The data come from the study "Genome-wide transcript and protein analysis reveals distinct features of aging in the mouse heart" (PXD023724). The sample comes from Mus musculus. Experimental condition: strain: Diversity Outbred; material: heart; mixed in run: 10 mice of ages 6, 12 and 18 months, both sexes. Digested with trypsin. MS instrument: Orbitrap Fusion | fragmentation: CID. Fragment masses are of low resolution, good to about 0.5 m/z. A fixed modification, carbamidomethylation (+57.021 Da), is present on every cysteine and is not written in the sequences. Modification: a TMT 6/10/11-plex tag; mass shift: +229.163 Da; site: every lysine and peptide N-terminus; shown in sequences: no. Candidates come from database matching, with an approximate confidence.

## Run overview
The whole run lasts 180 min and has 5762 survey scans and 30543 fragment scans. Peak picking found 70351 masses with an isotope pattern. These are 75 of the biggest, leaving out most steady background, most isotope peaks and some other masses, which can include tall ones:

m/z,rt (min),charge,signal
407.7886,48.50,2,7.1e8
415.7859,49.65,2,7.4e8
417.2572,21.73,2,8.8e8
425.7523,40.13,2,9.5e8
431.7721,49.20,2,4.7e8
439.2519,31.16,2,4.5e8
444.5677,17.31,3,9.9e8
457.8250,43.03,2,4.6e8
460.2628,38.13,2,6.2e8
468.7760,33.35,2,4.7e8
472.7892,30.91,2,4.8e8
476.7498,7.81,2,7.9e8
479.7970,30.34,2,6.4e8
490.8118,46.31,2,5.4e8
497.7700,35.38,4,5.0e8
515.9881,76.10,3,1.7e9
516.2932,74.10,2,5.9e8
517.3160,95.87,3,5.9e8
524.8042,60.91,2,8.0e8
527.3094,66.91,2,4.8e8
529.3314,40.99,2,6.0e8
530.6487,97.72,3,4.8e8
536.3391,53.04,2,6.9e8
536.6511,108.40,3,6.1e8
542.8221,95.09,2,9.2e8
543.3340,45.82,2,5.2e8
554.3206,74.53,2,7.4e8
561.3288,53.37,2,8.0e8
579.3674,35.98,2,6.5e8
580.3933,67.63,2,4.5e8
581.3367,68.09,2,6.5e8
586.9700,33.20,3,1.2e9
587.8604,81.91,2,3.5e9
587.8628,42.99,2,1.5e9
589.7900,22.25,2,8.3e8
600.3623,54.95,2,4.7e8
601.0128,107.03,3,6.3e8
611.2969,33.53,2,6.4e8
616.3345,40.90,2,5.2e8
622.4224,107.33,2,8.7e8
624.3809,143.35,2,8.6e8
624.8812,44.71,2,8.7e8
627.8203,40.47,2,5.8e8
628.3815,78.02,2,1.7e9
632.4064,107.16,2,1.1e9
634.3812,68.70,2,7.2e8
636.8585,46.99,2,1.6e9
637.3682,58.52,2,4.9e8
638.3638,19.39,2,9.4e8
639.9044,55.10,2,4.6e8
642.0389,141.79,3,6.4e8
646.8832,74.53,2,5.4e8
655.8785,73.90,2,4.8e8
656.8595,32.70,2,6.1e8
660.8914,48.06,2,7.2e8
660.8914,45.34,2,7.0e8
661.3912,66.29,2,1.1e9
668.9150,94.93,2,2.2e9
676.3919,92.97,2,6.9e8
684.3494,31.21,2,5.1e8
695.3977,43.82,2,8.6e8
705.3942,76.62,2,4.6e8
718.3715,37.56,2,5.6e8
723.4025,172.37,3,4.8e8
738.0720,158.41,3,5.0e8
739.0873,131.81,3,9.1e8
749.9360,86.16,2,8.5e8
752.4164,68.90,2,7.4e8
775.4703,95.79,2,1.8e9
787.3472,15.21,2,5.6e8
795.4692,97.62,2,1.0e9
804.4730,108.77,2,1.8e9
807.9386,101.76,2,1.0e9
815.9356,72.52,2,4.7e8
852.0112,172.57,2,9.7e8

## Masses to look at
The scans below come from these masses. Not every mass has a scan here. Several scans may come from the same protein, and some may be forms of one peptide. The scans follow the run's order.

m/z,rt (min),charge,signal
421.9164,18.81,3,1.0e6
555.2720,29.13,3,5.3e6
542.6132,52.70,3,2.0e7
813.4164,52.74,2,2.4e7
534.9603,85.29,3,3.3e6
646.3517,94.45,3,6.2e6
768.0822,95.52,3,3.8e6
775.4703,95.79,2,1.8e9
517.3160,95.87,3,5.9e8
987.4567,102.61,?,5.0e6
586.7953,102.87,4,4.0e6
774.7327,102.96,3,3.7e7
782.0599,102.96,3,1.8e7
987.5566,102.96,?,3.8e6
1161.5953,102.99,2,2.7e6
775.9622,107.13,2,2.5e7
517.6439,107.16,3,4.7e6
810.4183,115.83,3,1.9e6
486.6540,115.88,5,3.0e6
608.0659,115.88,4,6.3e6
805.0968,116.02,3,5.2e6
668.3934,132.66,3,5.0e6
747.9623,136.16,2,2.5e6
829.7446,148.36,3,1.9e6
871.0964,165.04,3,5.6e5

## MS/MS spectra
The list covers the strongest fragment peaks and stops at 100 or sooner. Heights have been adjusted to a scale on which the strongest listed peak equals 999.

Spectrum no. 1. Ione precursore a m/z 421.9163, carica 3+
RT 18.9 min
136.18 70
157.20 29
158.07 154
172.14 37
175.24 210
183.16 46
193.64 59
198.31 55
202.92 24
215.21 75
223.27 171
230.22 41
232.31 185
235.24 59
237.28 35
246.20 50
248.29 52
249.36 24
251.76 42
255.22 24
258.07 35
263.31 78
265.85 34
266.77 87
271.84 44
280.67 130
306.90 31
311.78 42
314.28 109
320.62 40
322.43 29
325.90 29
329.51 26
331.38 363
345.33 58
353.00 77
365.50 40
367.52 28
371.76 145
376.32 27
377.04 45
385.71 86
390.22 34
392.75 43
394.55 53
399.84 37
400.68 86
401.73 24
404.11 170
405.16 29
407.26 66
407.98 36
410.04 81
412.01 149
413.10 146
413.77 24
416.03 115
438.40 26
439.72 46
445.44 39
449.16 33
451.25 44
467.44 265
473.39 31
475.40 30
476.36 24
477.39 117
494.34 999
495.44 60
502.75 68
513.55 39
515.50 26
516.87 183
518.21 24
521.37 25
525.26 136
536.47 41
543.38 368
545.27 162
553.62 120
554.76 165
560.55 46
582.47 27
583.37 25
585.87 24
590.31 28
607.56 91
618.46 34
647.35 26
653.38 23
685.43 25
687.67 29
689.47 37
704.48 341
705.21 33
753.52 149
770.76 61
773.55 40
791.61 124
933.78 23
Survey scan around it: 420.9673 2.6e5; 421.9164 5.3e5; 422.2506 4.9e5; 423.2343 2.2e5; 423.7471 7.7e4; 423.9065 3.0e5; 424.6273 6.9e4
ID: RSSPIYVGR, 0.99
Annotation: 136.18 imm. Y, 175.24 y1, 232.31 y2, 314.28 y3-NH3, 331.38 y3, 385.71 b5++, 416.03 parent-H2O+++, 445.44 a2, 467.44 b6++, 473.39 b2, 477.39 y4-NH3, 494.34 y4, 495.44 y4 isotope, 516.87 b7++, 543.38 b3-NH3, 545.27 b8++, 560.55 b3, 607.56 y5, 704.48 y6, 791.61 y7, 933.78 b6

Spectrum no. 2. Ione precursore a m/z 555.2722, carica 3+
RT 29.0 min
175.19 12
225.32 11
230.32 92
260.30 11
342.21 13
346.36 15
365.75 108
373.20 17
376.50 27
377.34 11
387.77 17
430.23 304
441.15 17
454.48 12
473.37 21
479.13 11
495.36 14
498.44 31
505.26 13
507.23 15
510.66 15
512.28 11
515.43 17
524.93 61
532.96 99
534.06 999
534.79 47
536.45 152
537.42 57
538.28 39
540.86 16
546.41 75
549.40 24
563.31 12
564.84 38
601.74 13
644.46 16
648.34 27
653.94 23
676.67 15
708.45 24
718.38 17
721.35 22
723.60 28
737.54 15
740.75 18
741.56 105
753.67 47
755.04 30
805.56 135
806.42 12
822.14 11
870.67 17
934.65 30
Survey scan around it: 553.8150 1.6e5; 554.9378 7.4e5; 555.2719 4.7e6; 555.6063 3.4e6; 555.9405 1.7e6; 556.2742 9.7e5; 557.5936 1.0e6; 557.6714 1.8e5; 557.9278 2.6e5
ID: M[Oxidation]SVIEEGDCK with a sodium ion in place of a proton (+21.982 Da); the site is not settled, 0.90
Annotation: 365.75 y4++, 376.50 y1, 430.23 y5++, 536.45 y2, 537.42 y2 isotope, 549.40 parent-H2O+++, 564.84 b8++, 805.56 b5, 806.42 b5 isotope, 934.65 b6

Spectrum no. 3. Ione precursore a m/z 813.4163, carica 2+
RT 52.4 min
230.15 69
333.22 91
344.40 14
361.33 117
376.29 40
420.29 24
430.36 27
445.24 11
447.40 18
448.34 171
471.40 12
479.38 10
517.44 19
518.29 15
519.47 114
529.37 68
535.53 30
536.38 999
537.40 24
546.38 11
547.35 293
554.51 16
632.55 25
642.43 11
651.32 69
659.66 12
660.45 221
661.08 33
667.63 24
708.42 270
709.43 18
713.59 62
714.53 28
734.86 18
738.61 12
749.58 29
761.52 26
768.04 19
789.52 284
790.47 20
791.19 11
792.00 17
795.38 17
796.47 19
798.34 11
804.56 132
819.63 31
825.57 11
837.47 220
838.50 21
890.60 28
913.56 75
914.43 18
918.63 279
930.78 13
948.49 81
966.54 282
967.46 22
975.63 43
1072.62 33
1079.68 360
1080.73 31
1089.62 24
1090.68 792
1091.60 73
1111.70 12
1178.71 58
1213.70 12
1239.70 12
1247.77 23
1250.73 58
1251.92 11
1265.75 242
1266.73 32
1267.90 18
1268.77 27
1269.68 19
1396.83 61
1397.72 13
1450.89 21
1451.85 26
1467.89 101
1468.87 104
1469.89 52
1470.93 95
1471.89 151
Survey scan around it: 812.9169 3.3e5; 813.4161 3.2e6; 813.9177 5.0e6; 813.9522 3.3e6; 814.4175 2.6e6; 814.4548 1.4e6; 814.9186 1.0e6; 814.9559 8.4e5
ID: MSVIEEGDCK, 0.99
Annotation: 333.22 a1, 361.33 b1, 376.29 y1, 420.29 a2, 430.36 b2-H2O, 448.34 b2, 519.47 a3, 529.37 b3-H2O, 536.38 y2, 537.40 y2 isotope, 547.35 b3, 632.55 a4, 651.32 y3, 660.45 b4, 708.42 y4, 709.43 y4 isotope, 761.52 a5, 789.52 b5, 790.47 b5 isotope, 804.56 parent-H2O++, 837.47 y5, 838.50 y5 isotope, 890.60 a6, 918.63 b6, 948.49 y6-H2O, 966.54 y6, 967.46 y6 isotope, 975.63 b7, 1072.62 b8-H2O, 1079.68 y7, 1080.73 y7 isotope, 1090.68 b8, 1091.60 b8 isotope, 1178.71 y8, 1247.77 y9-H2O, 1250.73 b9, 1251.92 b9 isotope, 1265.75 y9, 1266.73 y9 isotope

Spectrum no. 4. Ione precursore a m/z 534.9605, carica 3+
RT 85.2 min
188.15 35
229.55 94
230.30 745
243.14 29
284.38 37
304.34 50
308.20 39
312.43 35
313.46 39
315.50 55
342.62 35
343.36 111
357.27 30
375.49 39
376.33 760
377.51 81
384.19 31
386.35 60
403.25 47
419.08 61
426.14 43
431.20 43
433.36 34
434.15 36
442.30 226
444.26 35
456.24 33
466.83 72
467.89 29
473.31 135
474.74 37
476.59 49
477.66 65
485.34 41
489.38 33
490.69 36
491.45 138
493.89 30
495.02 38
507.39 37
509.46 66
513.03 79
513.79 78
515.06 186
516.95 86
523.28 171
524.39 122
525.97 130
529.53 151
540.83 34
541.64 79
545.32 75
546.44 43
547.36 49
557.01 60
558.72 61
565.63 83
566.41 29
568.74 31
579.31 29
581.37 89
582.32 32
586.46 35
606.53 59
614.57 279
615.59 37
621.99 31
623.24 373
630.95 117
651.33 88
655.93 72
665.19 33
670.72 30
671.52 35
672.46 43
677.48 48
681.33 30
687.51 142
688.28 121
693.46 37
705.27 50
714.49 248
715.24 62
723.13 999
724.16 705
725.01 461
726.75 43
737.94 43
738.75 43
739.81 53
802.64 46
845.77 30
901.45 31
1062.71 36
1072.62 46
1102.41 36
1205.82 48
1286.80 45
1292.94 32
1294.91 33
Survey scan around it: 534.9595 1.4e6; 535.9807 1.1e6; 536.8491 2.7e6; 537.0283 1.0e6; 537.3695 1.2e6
ID: unidentified

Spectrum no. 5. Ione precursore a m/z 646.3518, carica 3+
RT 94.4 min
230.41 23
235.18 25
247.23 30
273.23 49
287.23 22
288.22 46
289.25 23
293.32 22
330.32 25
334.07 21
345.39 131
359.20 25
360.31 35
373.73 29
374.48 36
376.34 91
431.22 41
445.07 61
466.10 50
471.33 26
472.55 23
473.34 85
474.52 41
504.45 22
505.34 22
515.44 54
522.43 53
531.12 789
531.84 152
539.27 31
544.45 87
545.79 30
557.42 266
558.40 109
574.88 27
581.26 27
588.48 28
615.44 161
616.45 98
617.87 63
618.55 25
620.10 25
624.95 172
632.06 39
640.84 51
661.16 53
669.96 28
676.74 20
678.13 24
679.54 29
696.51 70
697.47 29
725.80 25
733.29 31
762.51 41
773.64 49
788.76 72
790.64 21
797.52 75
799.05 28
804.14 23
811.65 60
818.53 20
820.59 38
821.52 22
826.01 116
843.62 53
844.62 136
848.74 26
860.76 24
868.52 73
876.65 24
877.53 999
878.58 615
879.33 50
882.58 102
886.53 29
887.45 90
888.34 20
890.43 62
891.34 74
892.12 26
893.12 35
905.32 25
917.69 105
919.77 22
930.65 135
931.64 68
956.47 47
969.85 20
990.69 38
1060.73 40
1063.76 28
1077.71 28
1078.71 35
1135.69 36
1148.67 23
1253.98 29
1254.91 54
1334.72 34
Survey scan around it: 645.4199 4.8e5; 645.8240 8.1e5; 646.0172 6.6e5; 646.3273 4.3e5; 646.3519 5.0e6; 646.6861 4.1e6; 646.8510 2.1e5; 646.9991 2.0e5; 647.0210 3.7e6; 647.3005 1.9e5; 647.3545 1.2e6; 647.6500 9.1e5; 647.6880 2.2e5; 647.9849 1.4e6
ID: DQAAFDLSFRPTALR, 0.99
Annotation: 288.22 y2, 345.39 b1, 473.34 b2, 531.12 y9++, 531.84 y14+++, 544.45 b3, 557.42 y5, 558.40 y5 isotope, 588.48 y10++, 615.44 b4, 696.51 y6-NH3, 762.51 b5, 877.53 b6, 878.58 b6 isotope, 930.65 y8-NH3, 931.64 y8-NH3 isotope, 990.69 b7, 1060.73 y9, 1077.71 b8

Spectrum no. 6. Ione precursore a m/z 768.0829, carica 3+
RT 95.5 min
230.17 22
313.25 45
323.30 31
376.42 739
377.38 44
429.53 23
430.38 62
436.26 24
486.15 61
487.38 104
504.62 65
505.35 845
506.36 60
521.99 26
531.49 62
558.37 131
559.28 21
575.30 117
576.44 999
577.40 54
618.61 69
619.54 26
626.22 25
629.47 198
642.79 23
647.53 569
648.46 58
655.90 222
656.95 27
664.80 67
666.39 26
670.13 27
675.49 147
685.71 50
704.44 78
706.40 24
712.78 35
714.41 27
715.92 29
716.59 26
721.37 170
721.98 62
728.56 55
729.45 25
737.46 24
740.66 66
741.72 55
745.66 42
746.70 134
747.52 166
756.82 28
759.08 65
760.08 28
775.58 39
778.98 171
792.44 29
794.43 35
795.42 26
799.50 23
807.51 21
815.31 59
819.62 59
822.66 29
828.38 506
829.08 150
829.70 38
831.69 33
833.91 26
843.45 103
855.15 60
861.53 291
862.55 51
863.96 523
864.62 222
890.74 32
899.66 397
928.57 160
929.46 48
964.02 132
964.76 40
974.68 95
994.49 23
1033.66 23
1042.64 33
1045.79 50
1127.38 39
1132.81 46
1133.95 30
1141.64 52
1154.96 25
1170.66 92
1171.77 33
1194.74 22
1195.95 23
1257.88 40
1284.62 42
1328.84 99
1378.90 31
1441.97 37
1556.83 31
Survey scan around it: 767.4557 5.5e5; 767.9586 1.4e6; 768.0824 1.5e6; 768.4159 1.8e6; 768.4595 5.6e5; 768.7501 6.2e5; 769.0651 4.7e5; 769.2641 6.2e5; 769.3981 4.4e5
ID: TVTSFYNQSAIDVAAEK, 0.99
Annotation: 376.42 y1, 377.38 y1 isotope, 430.38 b2, 487.38 y2-H2O, 505.35 y2, 506.36 y2 isotope, 531.49 b3, 576.44 y3, 577.40 y3 isotope, 618.61 b4, 619.54 b4 isotope, 629.47 b9++ or y4-H2O, 647.53 y4, 648.46 y4 isotope, 655.90 b10-H2O++, 721.37 b11++, 728.56 y5-H2O, 729.45 y5-H2O isotope, 746.70 y5, 747.52 b5-H2O, 778.98 b12++, 828.38 b13++, 861.53 y6, 862.55 y6 isotope, 863.96 b14++, 899.66 b15++, 928.57 b6, 929.46 b6 isotope, 964.02 b16++, 974.68 y7, 1042.64 b7, 1045.79 y8, 1132.81 y9, 1133.95 y9 isotope, 1170.66 b8, 1171.77 b8 isotope, 1257.88 b9, 1328.84 b10, 1441.97 b11, 1556.83 b12

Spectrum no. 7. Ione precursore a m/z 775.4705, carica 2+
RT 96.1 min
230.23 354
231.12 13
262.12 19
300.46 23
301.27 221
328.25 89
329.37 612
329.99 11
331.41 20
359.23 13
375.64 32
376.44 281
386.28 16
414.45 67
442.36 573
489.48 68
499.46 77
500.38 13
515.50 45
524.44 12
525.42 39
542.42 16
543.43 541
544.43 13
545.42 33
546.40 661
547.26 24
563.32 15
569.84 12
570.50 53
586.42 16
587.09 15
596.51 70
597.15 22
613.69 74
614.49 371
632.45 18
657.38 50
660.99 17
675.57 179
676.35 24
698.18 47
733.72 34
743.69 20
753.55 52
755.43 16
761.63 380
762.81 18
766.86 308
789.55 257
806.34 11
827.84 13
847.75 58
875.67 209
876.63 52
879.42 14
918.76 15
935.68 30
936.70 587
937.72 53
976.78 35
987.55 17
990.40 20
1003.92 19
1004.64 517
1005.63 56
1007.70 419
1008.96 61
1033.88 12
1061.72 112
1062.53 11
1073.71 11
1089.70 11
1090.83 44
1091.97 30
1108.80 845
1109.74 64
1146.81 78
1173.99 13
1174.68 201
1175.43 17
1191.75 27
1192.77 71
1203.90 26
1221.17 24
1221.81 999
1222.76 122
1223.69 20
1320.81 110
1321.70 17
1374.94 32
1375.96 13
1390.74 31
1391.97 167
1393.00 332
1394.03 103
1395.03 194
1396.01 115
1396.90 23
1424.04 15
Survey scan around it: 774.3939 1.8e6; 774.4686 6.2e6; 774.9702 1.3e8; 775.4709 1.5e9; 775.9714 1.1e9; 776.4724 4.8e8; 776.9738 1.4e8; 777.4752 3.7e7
ID: VITAFNEGLK, 0.99
Annotation: 301.27 a1, 329.37 b1, 376.44 y1, 414.45 a2, 442.36 b2, 489.48 y2, 515.50 a3, 525.42 b3-H2O, 543.43 b3, 544.43 b3 isotope, 546.40 y3, 547.26 y3 isotope, 596.51 b4-H2O, 614.49 b4, 675.57 y4, 743.69 b5-H2O, 761.63 b5, 762.81 b5 isotope, 766.86 parent-H2O++, 789.55 y5, 875.67 b6, 876.63 b6 isotope, 936.70 y6, 937.72 y6 isotope, 976.78 a7, 1004.64 b7, 1005.63 b7 isotope, 1007.70 y7, 1061.72 b8, 1062.53 b8 isotope, 1090.83 y8-H2O, 1091.97 y8-H2O isotope, 1108.80 y8, 1109.74 y8 isotope, 1146.81 a9, 1174.68 b9, 1203.90 y9-H2O, 1221.81 y9, 1222.76 y9 isotope

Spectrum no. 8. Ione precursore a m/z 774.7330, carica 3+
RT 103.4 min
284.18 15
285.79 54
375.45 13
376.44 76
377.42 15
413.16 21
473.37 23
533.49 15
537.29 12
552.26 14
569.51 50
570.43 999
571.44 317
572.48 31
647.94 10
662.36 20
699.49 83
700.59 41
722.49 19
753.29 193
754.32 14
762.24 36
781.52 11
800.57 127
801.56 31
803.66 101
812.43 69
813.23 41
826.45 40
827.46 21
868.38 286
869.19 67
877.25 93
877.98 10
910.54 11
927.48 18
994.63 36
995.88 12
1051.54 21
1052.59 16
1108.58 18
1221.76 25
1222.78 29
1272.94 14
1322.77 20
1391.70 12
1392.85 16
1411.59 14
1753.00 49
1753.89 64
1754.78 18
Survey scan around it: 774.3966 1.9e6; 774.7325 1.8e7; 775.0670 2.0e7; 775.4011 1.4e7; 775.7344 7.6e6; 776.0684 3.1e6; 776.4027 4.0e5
ID: FCCEPAGGLTSLTEPPK, 0.99
Annotation: 285.79 y3++, 376.44 y1, 473.37 y2, 570.43 y3, 571.44 y3 isotope, 699.49 y4, 753.29 b12-H2O++, 762.24 b12++, 800.57 y5, 801.56 y5 isotope, 803.66 b13-H2O++, 812.43 b13++, 826.45 b4, 827.46 b4 isotope, 868.38 b14-H2O++ or b14-NH3++, 877.25 b14++, 994.63 b6, 1051.54 b7, 1052.59 b7 isotope, 1108.58 b8, 1221.76 b9, 1322.77 b10, 1753.00 b14, 1753.89 b14 isotope

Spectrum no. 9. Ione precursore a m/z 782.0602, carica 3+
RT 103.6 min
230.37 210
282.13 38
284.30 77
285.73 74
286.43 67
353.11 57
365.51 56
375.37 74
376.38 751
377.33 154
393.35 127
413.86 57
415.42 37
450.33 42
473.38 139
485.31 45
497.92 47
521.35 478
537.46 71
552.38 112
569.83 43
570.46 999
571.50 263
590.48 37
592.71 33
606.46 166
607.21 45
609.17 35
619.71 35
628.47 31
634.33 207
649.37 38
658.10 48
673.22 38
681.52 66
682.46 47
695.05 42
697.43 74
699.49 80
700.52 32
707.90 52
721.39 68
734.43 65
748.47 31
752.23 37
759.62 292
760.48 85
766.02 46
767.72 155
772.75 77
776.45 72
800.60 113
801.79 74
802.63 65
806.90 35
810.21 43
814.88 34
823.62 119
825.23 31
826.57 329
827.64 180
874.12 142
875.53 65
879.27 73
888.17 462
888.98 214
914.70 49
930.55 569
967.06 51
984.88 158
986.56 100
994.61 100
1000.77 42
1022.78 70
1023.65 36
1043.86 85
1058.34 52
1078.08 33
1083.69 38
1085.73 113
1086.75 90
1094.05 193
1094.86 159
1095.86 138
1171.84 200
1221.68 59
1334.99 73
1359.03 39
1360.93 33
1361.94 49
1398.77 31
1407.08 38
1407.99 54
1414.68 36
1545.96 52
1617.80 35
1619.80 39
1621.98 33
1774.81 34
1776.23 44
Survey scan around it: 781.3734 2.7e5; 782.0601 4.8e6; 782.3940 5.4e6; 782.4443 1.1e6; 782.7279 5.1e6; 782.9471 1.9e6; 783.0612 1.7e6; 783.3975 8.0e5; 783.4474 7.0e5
Against scan 8, this peptide measures about 21.98 Da heavier. Shared peaks include that scan's b4, b6, b9, y1, y2, y3 and y3++. Shifted by that mass, divided by the ion's charge: scan 8's b14 to 1774.81, b14++ to 888.17, y4 to 721.39.
ID: FCCEPAGGLTSLTEPPK, carrying a sodium ion in place of a proton (+21.982 Da) at an undetermined site, 0.90
Annotation: 285.73 y3++, 376.38 y1, 473.38 y2, 537.46 b2, 552.38 y3-H2O, 570.46 y3, 571.50 y3 isotope, 697.43 b3, 721.39 y4, 826.57 b4, 827.64 b4 isotope, 888.17 b14++, 984.88 y16++ or b16++, 994.61 b6, 1022.78 y7, 1023.65 y7 isotope, 1221.68 b9, 1774.81 b14

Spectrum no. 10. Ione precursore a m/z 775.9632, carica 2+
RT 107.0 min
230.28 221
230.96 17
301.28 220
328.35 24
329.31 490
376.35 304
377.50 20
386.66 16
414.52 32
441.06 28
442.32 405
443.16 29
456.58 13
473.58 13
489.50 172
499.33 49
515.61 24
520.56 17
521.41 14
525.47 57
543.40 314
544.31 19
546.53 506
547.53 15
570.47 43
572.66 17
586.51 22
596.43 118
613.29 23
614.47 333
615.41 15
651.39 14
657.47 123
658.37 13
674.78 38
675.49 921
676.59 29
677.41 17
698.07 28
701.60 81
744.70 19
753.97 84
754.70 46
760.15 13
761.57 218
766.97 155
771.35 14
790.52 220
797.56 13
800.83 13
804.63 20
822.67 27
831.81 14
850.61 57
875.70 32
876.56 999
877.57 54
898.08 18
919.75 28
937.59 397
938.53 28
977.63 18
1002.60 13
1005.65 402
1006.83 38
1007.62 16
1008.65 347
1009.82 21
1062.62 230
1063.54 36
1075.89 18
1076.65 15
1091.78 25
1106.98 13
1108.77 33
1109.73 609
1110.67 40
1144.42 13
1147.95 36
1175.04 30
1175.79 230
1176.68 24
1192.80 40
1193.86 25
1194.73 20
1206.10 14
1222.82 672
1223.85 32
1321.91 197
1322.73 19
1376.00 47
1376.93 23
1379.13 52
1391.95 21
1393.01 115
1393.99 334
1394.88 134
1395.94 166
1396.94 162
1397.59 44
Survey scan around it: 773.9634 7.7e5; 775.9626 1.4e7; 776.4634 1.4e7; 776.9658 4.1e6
Compared with scan 7, this peptide measures about 0.99 Da heavier. Recurring here: that scan's b2, b3, b4, b5, y1, y2, y3 and y4.
ID: VITAFN[Deamidated]EGLK, 0.99
Annotation: 301.28 a1, 329.31 b1, 376.35 y1, 377.50 y1 isotope, 414.52 a2, 442.32 b2, 443.16 b2 isotope, 489.50 y2, 525.47 b3-H2O, 543.40 b3, 544.31 b3 isotope, 546.53 y3, 547.53 y3 isotope, 586.51 a4, 596.43 b4-H2O, 614.47 b4, 615.41 b4 isotope, 657.47 y4-H2O, 675.49 y4, 676.59 y4 isotope, 761.57 b5, 766.97 parent-H2O++, 790.52 y5, 876.56 b6, 877.57 b6 isotope, 937.59 y6, 938.53 y6 isotope, 1005.65 b7, 1006.83 b7 isotope, 1008.65 y7, 1009.82 y7 isotope, 1062.62 b8, 1063.54 b8 isotope, 1091.78 y8-H2O, 1109.73 y8, 1110.67 y8 isotope, 1175.79 b9, 1176.68 b9 isotope, 1222.82 y9, 1223.85 y9 isotope

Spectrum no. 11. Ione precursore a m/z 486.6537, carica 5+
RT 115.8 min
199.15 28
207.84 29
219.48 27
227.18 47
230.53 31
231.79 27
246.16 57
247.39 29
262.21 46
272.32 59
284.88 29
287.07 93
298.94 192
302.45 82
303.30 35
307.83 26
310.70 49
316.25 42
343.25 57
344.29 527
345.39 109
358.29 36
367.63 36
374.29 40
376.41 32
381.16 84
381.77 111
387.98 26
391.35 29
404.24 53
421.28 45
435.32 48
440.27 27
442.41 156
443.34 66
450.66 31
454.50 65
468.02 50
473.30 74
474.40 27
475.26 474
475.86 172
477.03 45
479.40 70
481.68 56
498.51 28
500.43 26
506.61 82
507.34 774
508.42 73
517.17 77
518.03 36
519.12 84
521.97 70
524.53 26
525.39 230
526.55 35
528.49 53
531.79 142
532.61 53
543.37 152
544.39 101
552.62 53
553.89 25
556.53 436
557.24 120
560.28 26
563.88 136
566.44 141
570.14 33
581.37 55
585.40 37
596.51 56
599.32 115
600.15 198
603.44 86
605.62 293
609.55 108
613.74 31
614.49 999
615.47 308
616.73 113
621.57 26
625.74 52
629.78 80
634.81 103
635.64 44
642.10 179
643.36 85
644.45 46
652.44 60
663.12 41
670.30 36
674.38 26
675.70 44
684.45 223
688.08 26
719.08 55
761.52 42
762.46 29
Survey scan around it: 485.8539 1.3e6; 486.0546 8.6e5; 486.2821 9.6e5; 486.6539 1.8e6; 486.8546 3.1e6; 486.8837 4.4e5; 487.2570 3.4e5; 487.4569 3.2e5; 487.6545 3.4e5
ID: NYPEGHQAAAVLPVLDLAQR plus a calcium ion in place of two protons (+37.947 Da), site not determined, 0.90
Annotation: 344.29 b1, 374.29 y3, 475.26 y8++, 507.34 b2, 508.42 b2 isotope, 531.79 y9++, 563.88 b8++, 566.44 y16+++, 599.32 b9++, 609.55 y17+++, 616.73 y11++, 634.81 b10++, 684.45 b11++

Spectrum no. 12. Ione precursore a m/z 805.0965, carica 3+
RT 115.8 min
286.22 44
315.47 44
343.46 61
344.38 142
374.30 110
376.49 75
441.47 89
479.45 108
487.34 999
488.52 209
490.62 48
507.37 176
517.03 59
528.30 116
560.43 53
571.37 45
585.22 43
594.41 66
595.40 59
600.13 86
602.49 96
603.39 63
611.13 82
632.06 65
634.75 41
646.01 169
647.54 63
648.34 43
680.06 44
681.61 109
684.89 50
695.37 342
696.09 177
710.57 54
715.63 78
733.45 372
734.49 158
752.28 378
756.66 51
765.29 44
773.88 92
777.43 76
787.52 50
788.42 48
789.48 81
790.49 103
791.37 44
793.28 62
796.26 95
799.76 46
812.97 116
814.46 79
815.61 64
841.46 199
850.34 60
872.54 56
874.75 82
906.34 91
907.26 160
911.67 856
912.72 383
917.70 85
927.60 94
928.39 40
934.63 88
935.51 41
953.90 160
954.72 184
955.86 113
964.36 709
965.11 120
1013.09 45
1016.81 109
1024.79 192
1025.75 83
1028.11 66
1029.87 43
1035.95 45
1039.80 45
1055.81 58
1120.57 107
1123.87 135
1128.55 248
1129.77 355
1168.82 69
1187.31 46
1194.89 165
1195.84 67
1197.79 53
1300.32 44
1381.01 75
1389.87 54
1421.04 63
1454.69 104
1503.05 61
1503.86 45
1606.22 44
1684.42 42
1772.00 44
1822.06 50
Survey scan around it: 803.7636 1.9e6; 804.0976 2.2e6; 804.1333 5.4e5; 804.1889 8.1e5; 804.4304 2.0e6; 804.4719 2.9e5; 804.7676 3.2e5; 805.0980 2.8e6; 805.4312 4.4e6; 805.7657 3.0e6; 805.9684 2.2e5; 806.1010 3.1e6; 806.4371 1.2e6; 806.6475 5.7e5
ID: none found

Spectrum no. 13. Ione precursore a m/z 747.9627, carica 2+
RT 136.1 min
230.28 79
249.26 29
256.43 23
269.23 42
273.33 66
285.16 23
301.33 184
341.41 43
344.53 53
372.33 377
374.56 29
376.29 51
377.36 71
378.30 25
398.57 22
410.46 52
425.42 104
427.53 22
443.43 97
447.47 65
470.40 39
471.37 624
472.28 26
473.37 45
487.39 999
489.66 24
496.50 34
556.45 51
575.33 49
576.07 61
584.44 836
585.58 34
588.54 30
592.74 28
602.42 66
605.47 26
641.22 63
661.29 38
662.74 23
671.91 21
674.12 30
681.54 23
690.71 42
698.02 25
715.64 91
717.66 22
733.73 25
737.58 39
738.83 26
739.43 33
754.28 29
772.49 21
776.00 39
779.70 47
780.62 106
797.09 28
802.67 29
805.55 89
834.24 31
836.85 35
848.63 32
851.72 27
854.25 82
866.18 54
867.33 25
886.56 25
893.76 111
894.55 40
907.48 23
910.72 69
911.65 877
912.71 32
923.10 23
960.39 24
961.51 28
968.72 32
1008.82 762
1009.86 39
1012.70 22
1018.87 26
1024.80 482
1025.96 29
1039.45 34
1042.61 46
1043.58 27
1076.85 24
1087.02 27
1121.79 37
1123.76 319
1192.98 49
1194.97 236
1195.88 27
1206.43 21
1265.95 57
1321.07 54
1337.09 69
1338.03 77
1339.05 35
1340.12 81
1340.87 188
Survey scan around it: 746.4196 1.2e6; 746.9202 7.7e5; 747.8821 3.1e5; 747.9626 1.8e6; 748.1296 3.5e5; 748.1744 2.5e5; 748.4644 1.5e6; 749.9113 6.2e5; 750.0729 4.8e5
ID: AAVLPVLDLAQR, 0.99
Annotation: 273.33 a1, 301.33 b1, 372.33 b2, 443.43 a3, 470.40 y4-NH3, 471.37 b3, 472.28 b3 isotope, 487.39 y4, 556.45 a4, 584.44 b4, 585.58 b4 isotope, 602.42 y5, 681.54 b5, 715.64 y6, 780.62 b6, 893.76 b7, 911.65 y8, 912.71 y8 isotope, 1008.82 b8, 1009.86 b8 isotope, 1024.80 y9, 1025.96 y9 isotope, 1121.79 b9, 1123.76 y10, 1192.98 b10, 1194.97 y11, 1195.88 y11 isotope

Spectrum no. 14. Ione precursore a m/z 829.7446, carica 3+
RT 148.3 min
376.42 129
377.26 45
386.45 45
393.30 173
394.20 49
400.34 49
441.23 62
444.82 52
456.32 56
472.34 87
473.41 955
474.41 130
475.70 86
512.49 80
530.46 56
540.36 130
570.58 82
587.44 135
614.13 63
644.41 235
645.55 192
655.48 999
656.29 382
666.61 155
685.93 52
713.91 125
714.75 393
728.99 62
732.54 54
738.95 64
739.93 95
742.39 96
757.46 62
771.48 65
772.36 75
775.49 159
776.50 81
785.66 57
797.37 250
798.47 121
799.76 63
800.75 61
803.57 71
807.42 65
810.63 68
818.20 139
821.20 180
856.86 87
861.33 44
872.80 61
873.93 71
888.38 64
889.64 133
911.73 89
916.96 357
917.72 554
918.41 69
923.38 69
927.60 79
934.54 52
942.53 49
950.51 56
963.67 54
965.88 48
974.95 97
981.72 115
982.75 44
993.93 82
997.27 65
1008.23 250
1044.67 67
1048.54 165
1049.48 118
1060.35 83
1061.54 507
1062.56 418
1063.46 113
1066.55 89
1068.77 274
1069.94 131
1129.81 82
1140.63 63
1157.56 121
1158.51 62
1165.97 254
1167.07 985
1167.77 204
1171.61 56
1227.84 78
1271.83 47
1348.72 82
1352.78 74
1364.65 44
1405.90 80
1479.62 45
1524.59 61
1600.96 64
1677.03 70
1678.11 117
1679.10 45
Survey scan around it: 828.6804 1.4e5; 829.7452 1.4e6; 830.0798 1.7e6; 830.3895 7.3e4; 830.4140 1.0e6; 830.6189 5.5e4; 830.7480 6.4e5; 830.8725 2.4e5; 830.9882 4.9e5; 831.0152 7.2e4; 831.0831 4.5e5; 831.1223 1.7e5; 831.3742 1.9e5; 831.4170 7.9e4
ID: no peptide assigned

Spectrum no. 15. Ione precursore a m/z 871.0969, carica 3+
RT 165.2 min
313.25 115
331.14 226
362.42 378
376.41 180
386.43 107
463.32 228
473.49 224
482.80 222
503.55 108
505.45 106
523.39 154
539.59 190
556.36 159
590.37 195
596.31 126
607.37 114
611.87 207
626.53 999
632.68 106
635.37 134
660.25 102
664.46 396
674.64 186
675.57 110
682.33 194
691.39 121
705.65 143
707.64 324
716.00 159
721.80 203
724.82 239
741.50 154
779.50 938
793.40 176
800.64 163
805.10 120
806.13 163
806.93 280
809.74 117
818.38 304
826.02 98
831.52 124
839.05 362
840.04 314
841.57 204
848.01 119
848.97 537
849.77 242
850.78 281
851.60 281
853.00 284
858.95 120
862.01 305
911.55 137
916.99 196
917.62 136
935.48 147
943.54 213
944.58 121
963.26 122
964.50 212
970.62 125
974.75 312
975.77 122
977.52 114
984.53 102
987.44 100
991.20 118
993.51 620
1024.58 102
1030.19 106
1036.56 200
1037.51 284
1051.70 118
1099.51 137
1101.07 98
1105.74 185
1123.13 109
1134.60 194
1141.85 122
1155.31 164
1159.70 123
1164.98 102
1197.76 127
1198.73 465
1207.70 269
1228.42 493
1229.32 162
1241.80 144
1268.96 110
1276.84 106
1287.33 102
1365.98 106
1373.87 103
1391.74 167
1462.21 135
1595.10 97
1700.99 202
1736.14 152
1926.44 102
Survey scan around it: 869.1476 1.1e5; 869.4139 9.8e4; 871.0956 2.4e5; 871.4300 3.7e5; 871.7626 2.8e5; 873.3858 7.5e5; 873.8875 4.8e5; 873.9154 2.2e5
ID: TAFDDAIAELDTLNEDSYK plus a sodium ion in place of a proton (+21.982 Da), site not determined, 0.90
Annotation: 376.41 y1, 626.53 y3, 664.46 b4, 707.64 b11++, 724.82 y10++, 741.50 y4, 779.50 b5, 916.99 y14++, 974.75 y15++, 984.53 y6, 993.51 b16++, 1105.74 y17++, 1198.73 y8, 1276.84 b10

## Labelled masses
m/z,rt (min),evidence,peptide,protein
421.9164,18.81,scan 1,RSSPIYVGR,Tgm2
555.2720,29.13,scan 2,M[Oxidation]SVIEEGDCK + a sodium ion in place of a proton (+21.982 Da) (site open),Pygb
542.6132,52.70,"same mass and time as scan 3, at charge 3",MSVIEEGDCK,Pygb
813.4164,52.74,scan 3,MSVIEEGDCK,Pygb
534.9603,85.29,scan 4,unassigned,-
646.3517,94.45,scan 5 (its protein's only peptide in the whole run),DQAAFDLSFRPTALR,Adprhl1 (rests on one peptide)
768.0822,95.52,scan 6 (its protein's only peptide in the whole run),TVTSFYNQSAIDVAAEK,Bckdk (rests on one peptide)
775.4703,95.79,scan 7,VITAFNEGLK,Hbb-b2 (or a close relative)
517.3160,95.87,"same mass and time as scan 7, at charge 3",VITAFNEGLK,Hbb-b2 (or a close relative)
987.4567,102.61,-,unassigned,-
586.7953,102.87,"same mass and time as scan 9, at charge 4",FCCEPAGGLTSLTEPPK + a sodium ion in place of a proton (+21.982 Da) (site open),Ndufv2
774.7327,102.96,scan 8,FCCEPAGGLTSLTEPPK,Ndufv2
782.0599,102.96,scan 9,FCCEPAGGLTSLTEPPK with a sodium ion in place of a proton (+21.982 Da); the site is not settled,Ndufv2
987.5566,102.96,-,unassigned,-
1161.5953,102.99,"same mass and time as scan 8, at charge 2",FCCEPAGGLTSLTEPPK,Ndufv2
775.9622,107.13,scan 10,VITAFN[Deamidated]EGLK,Hbb-b2 (or a close relative)
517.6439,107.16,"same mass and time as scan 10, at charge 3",VITAFN[Deamidated]EGLK,Hbb-b2 (or a close relative)
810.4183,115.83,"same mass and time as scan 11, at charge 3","NYPEGHQAAAVLPVLDLAQR, carrying a calcium ion in place of two protons (+37.947 Da) at an undetermined site",Ndufv2
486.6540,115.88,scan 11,"NYPEGHQAAAVLPVLDLAQR and a calcium ion in place of two protons (+37.947 Da), position not fixed by the fragments",Ndufv2
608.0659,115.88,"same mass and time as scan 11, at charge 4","NYPEGHQAAAVLPVLDLAQR plus a calcium ion in place of two protons (+37.947 Da), site not determined",Ndufv2
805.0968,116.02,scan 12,unassigned,-
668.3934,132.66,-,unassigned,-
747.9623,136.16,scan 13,AAVLPVLDLAQR,Ndufv2
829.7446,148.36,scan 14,unassigned,-
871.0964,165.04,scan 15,"TAFDDAIAELDTLNEDSYK plus a sodium ion in place of a proton (+21.982 Da), site not determined",Ywhag

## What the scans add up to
- Scans 8, 9, 11 and 13: 3 peptides of NADH dehydrogenase [ubiquinone] flavoprotein 2, mitochondrial (Ndufv2, Q9D6J6). These scans cover residues 68-87 and 222-238 of its 248 residues.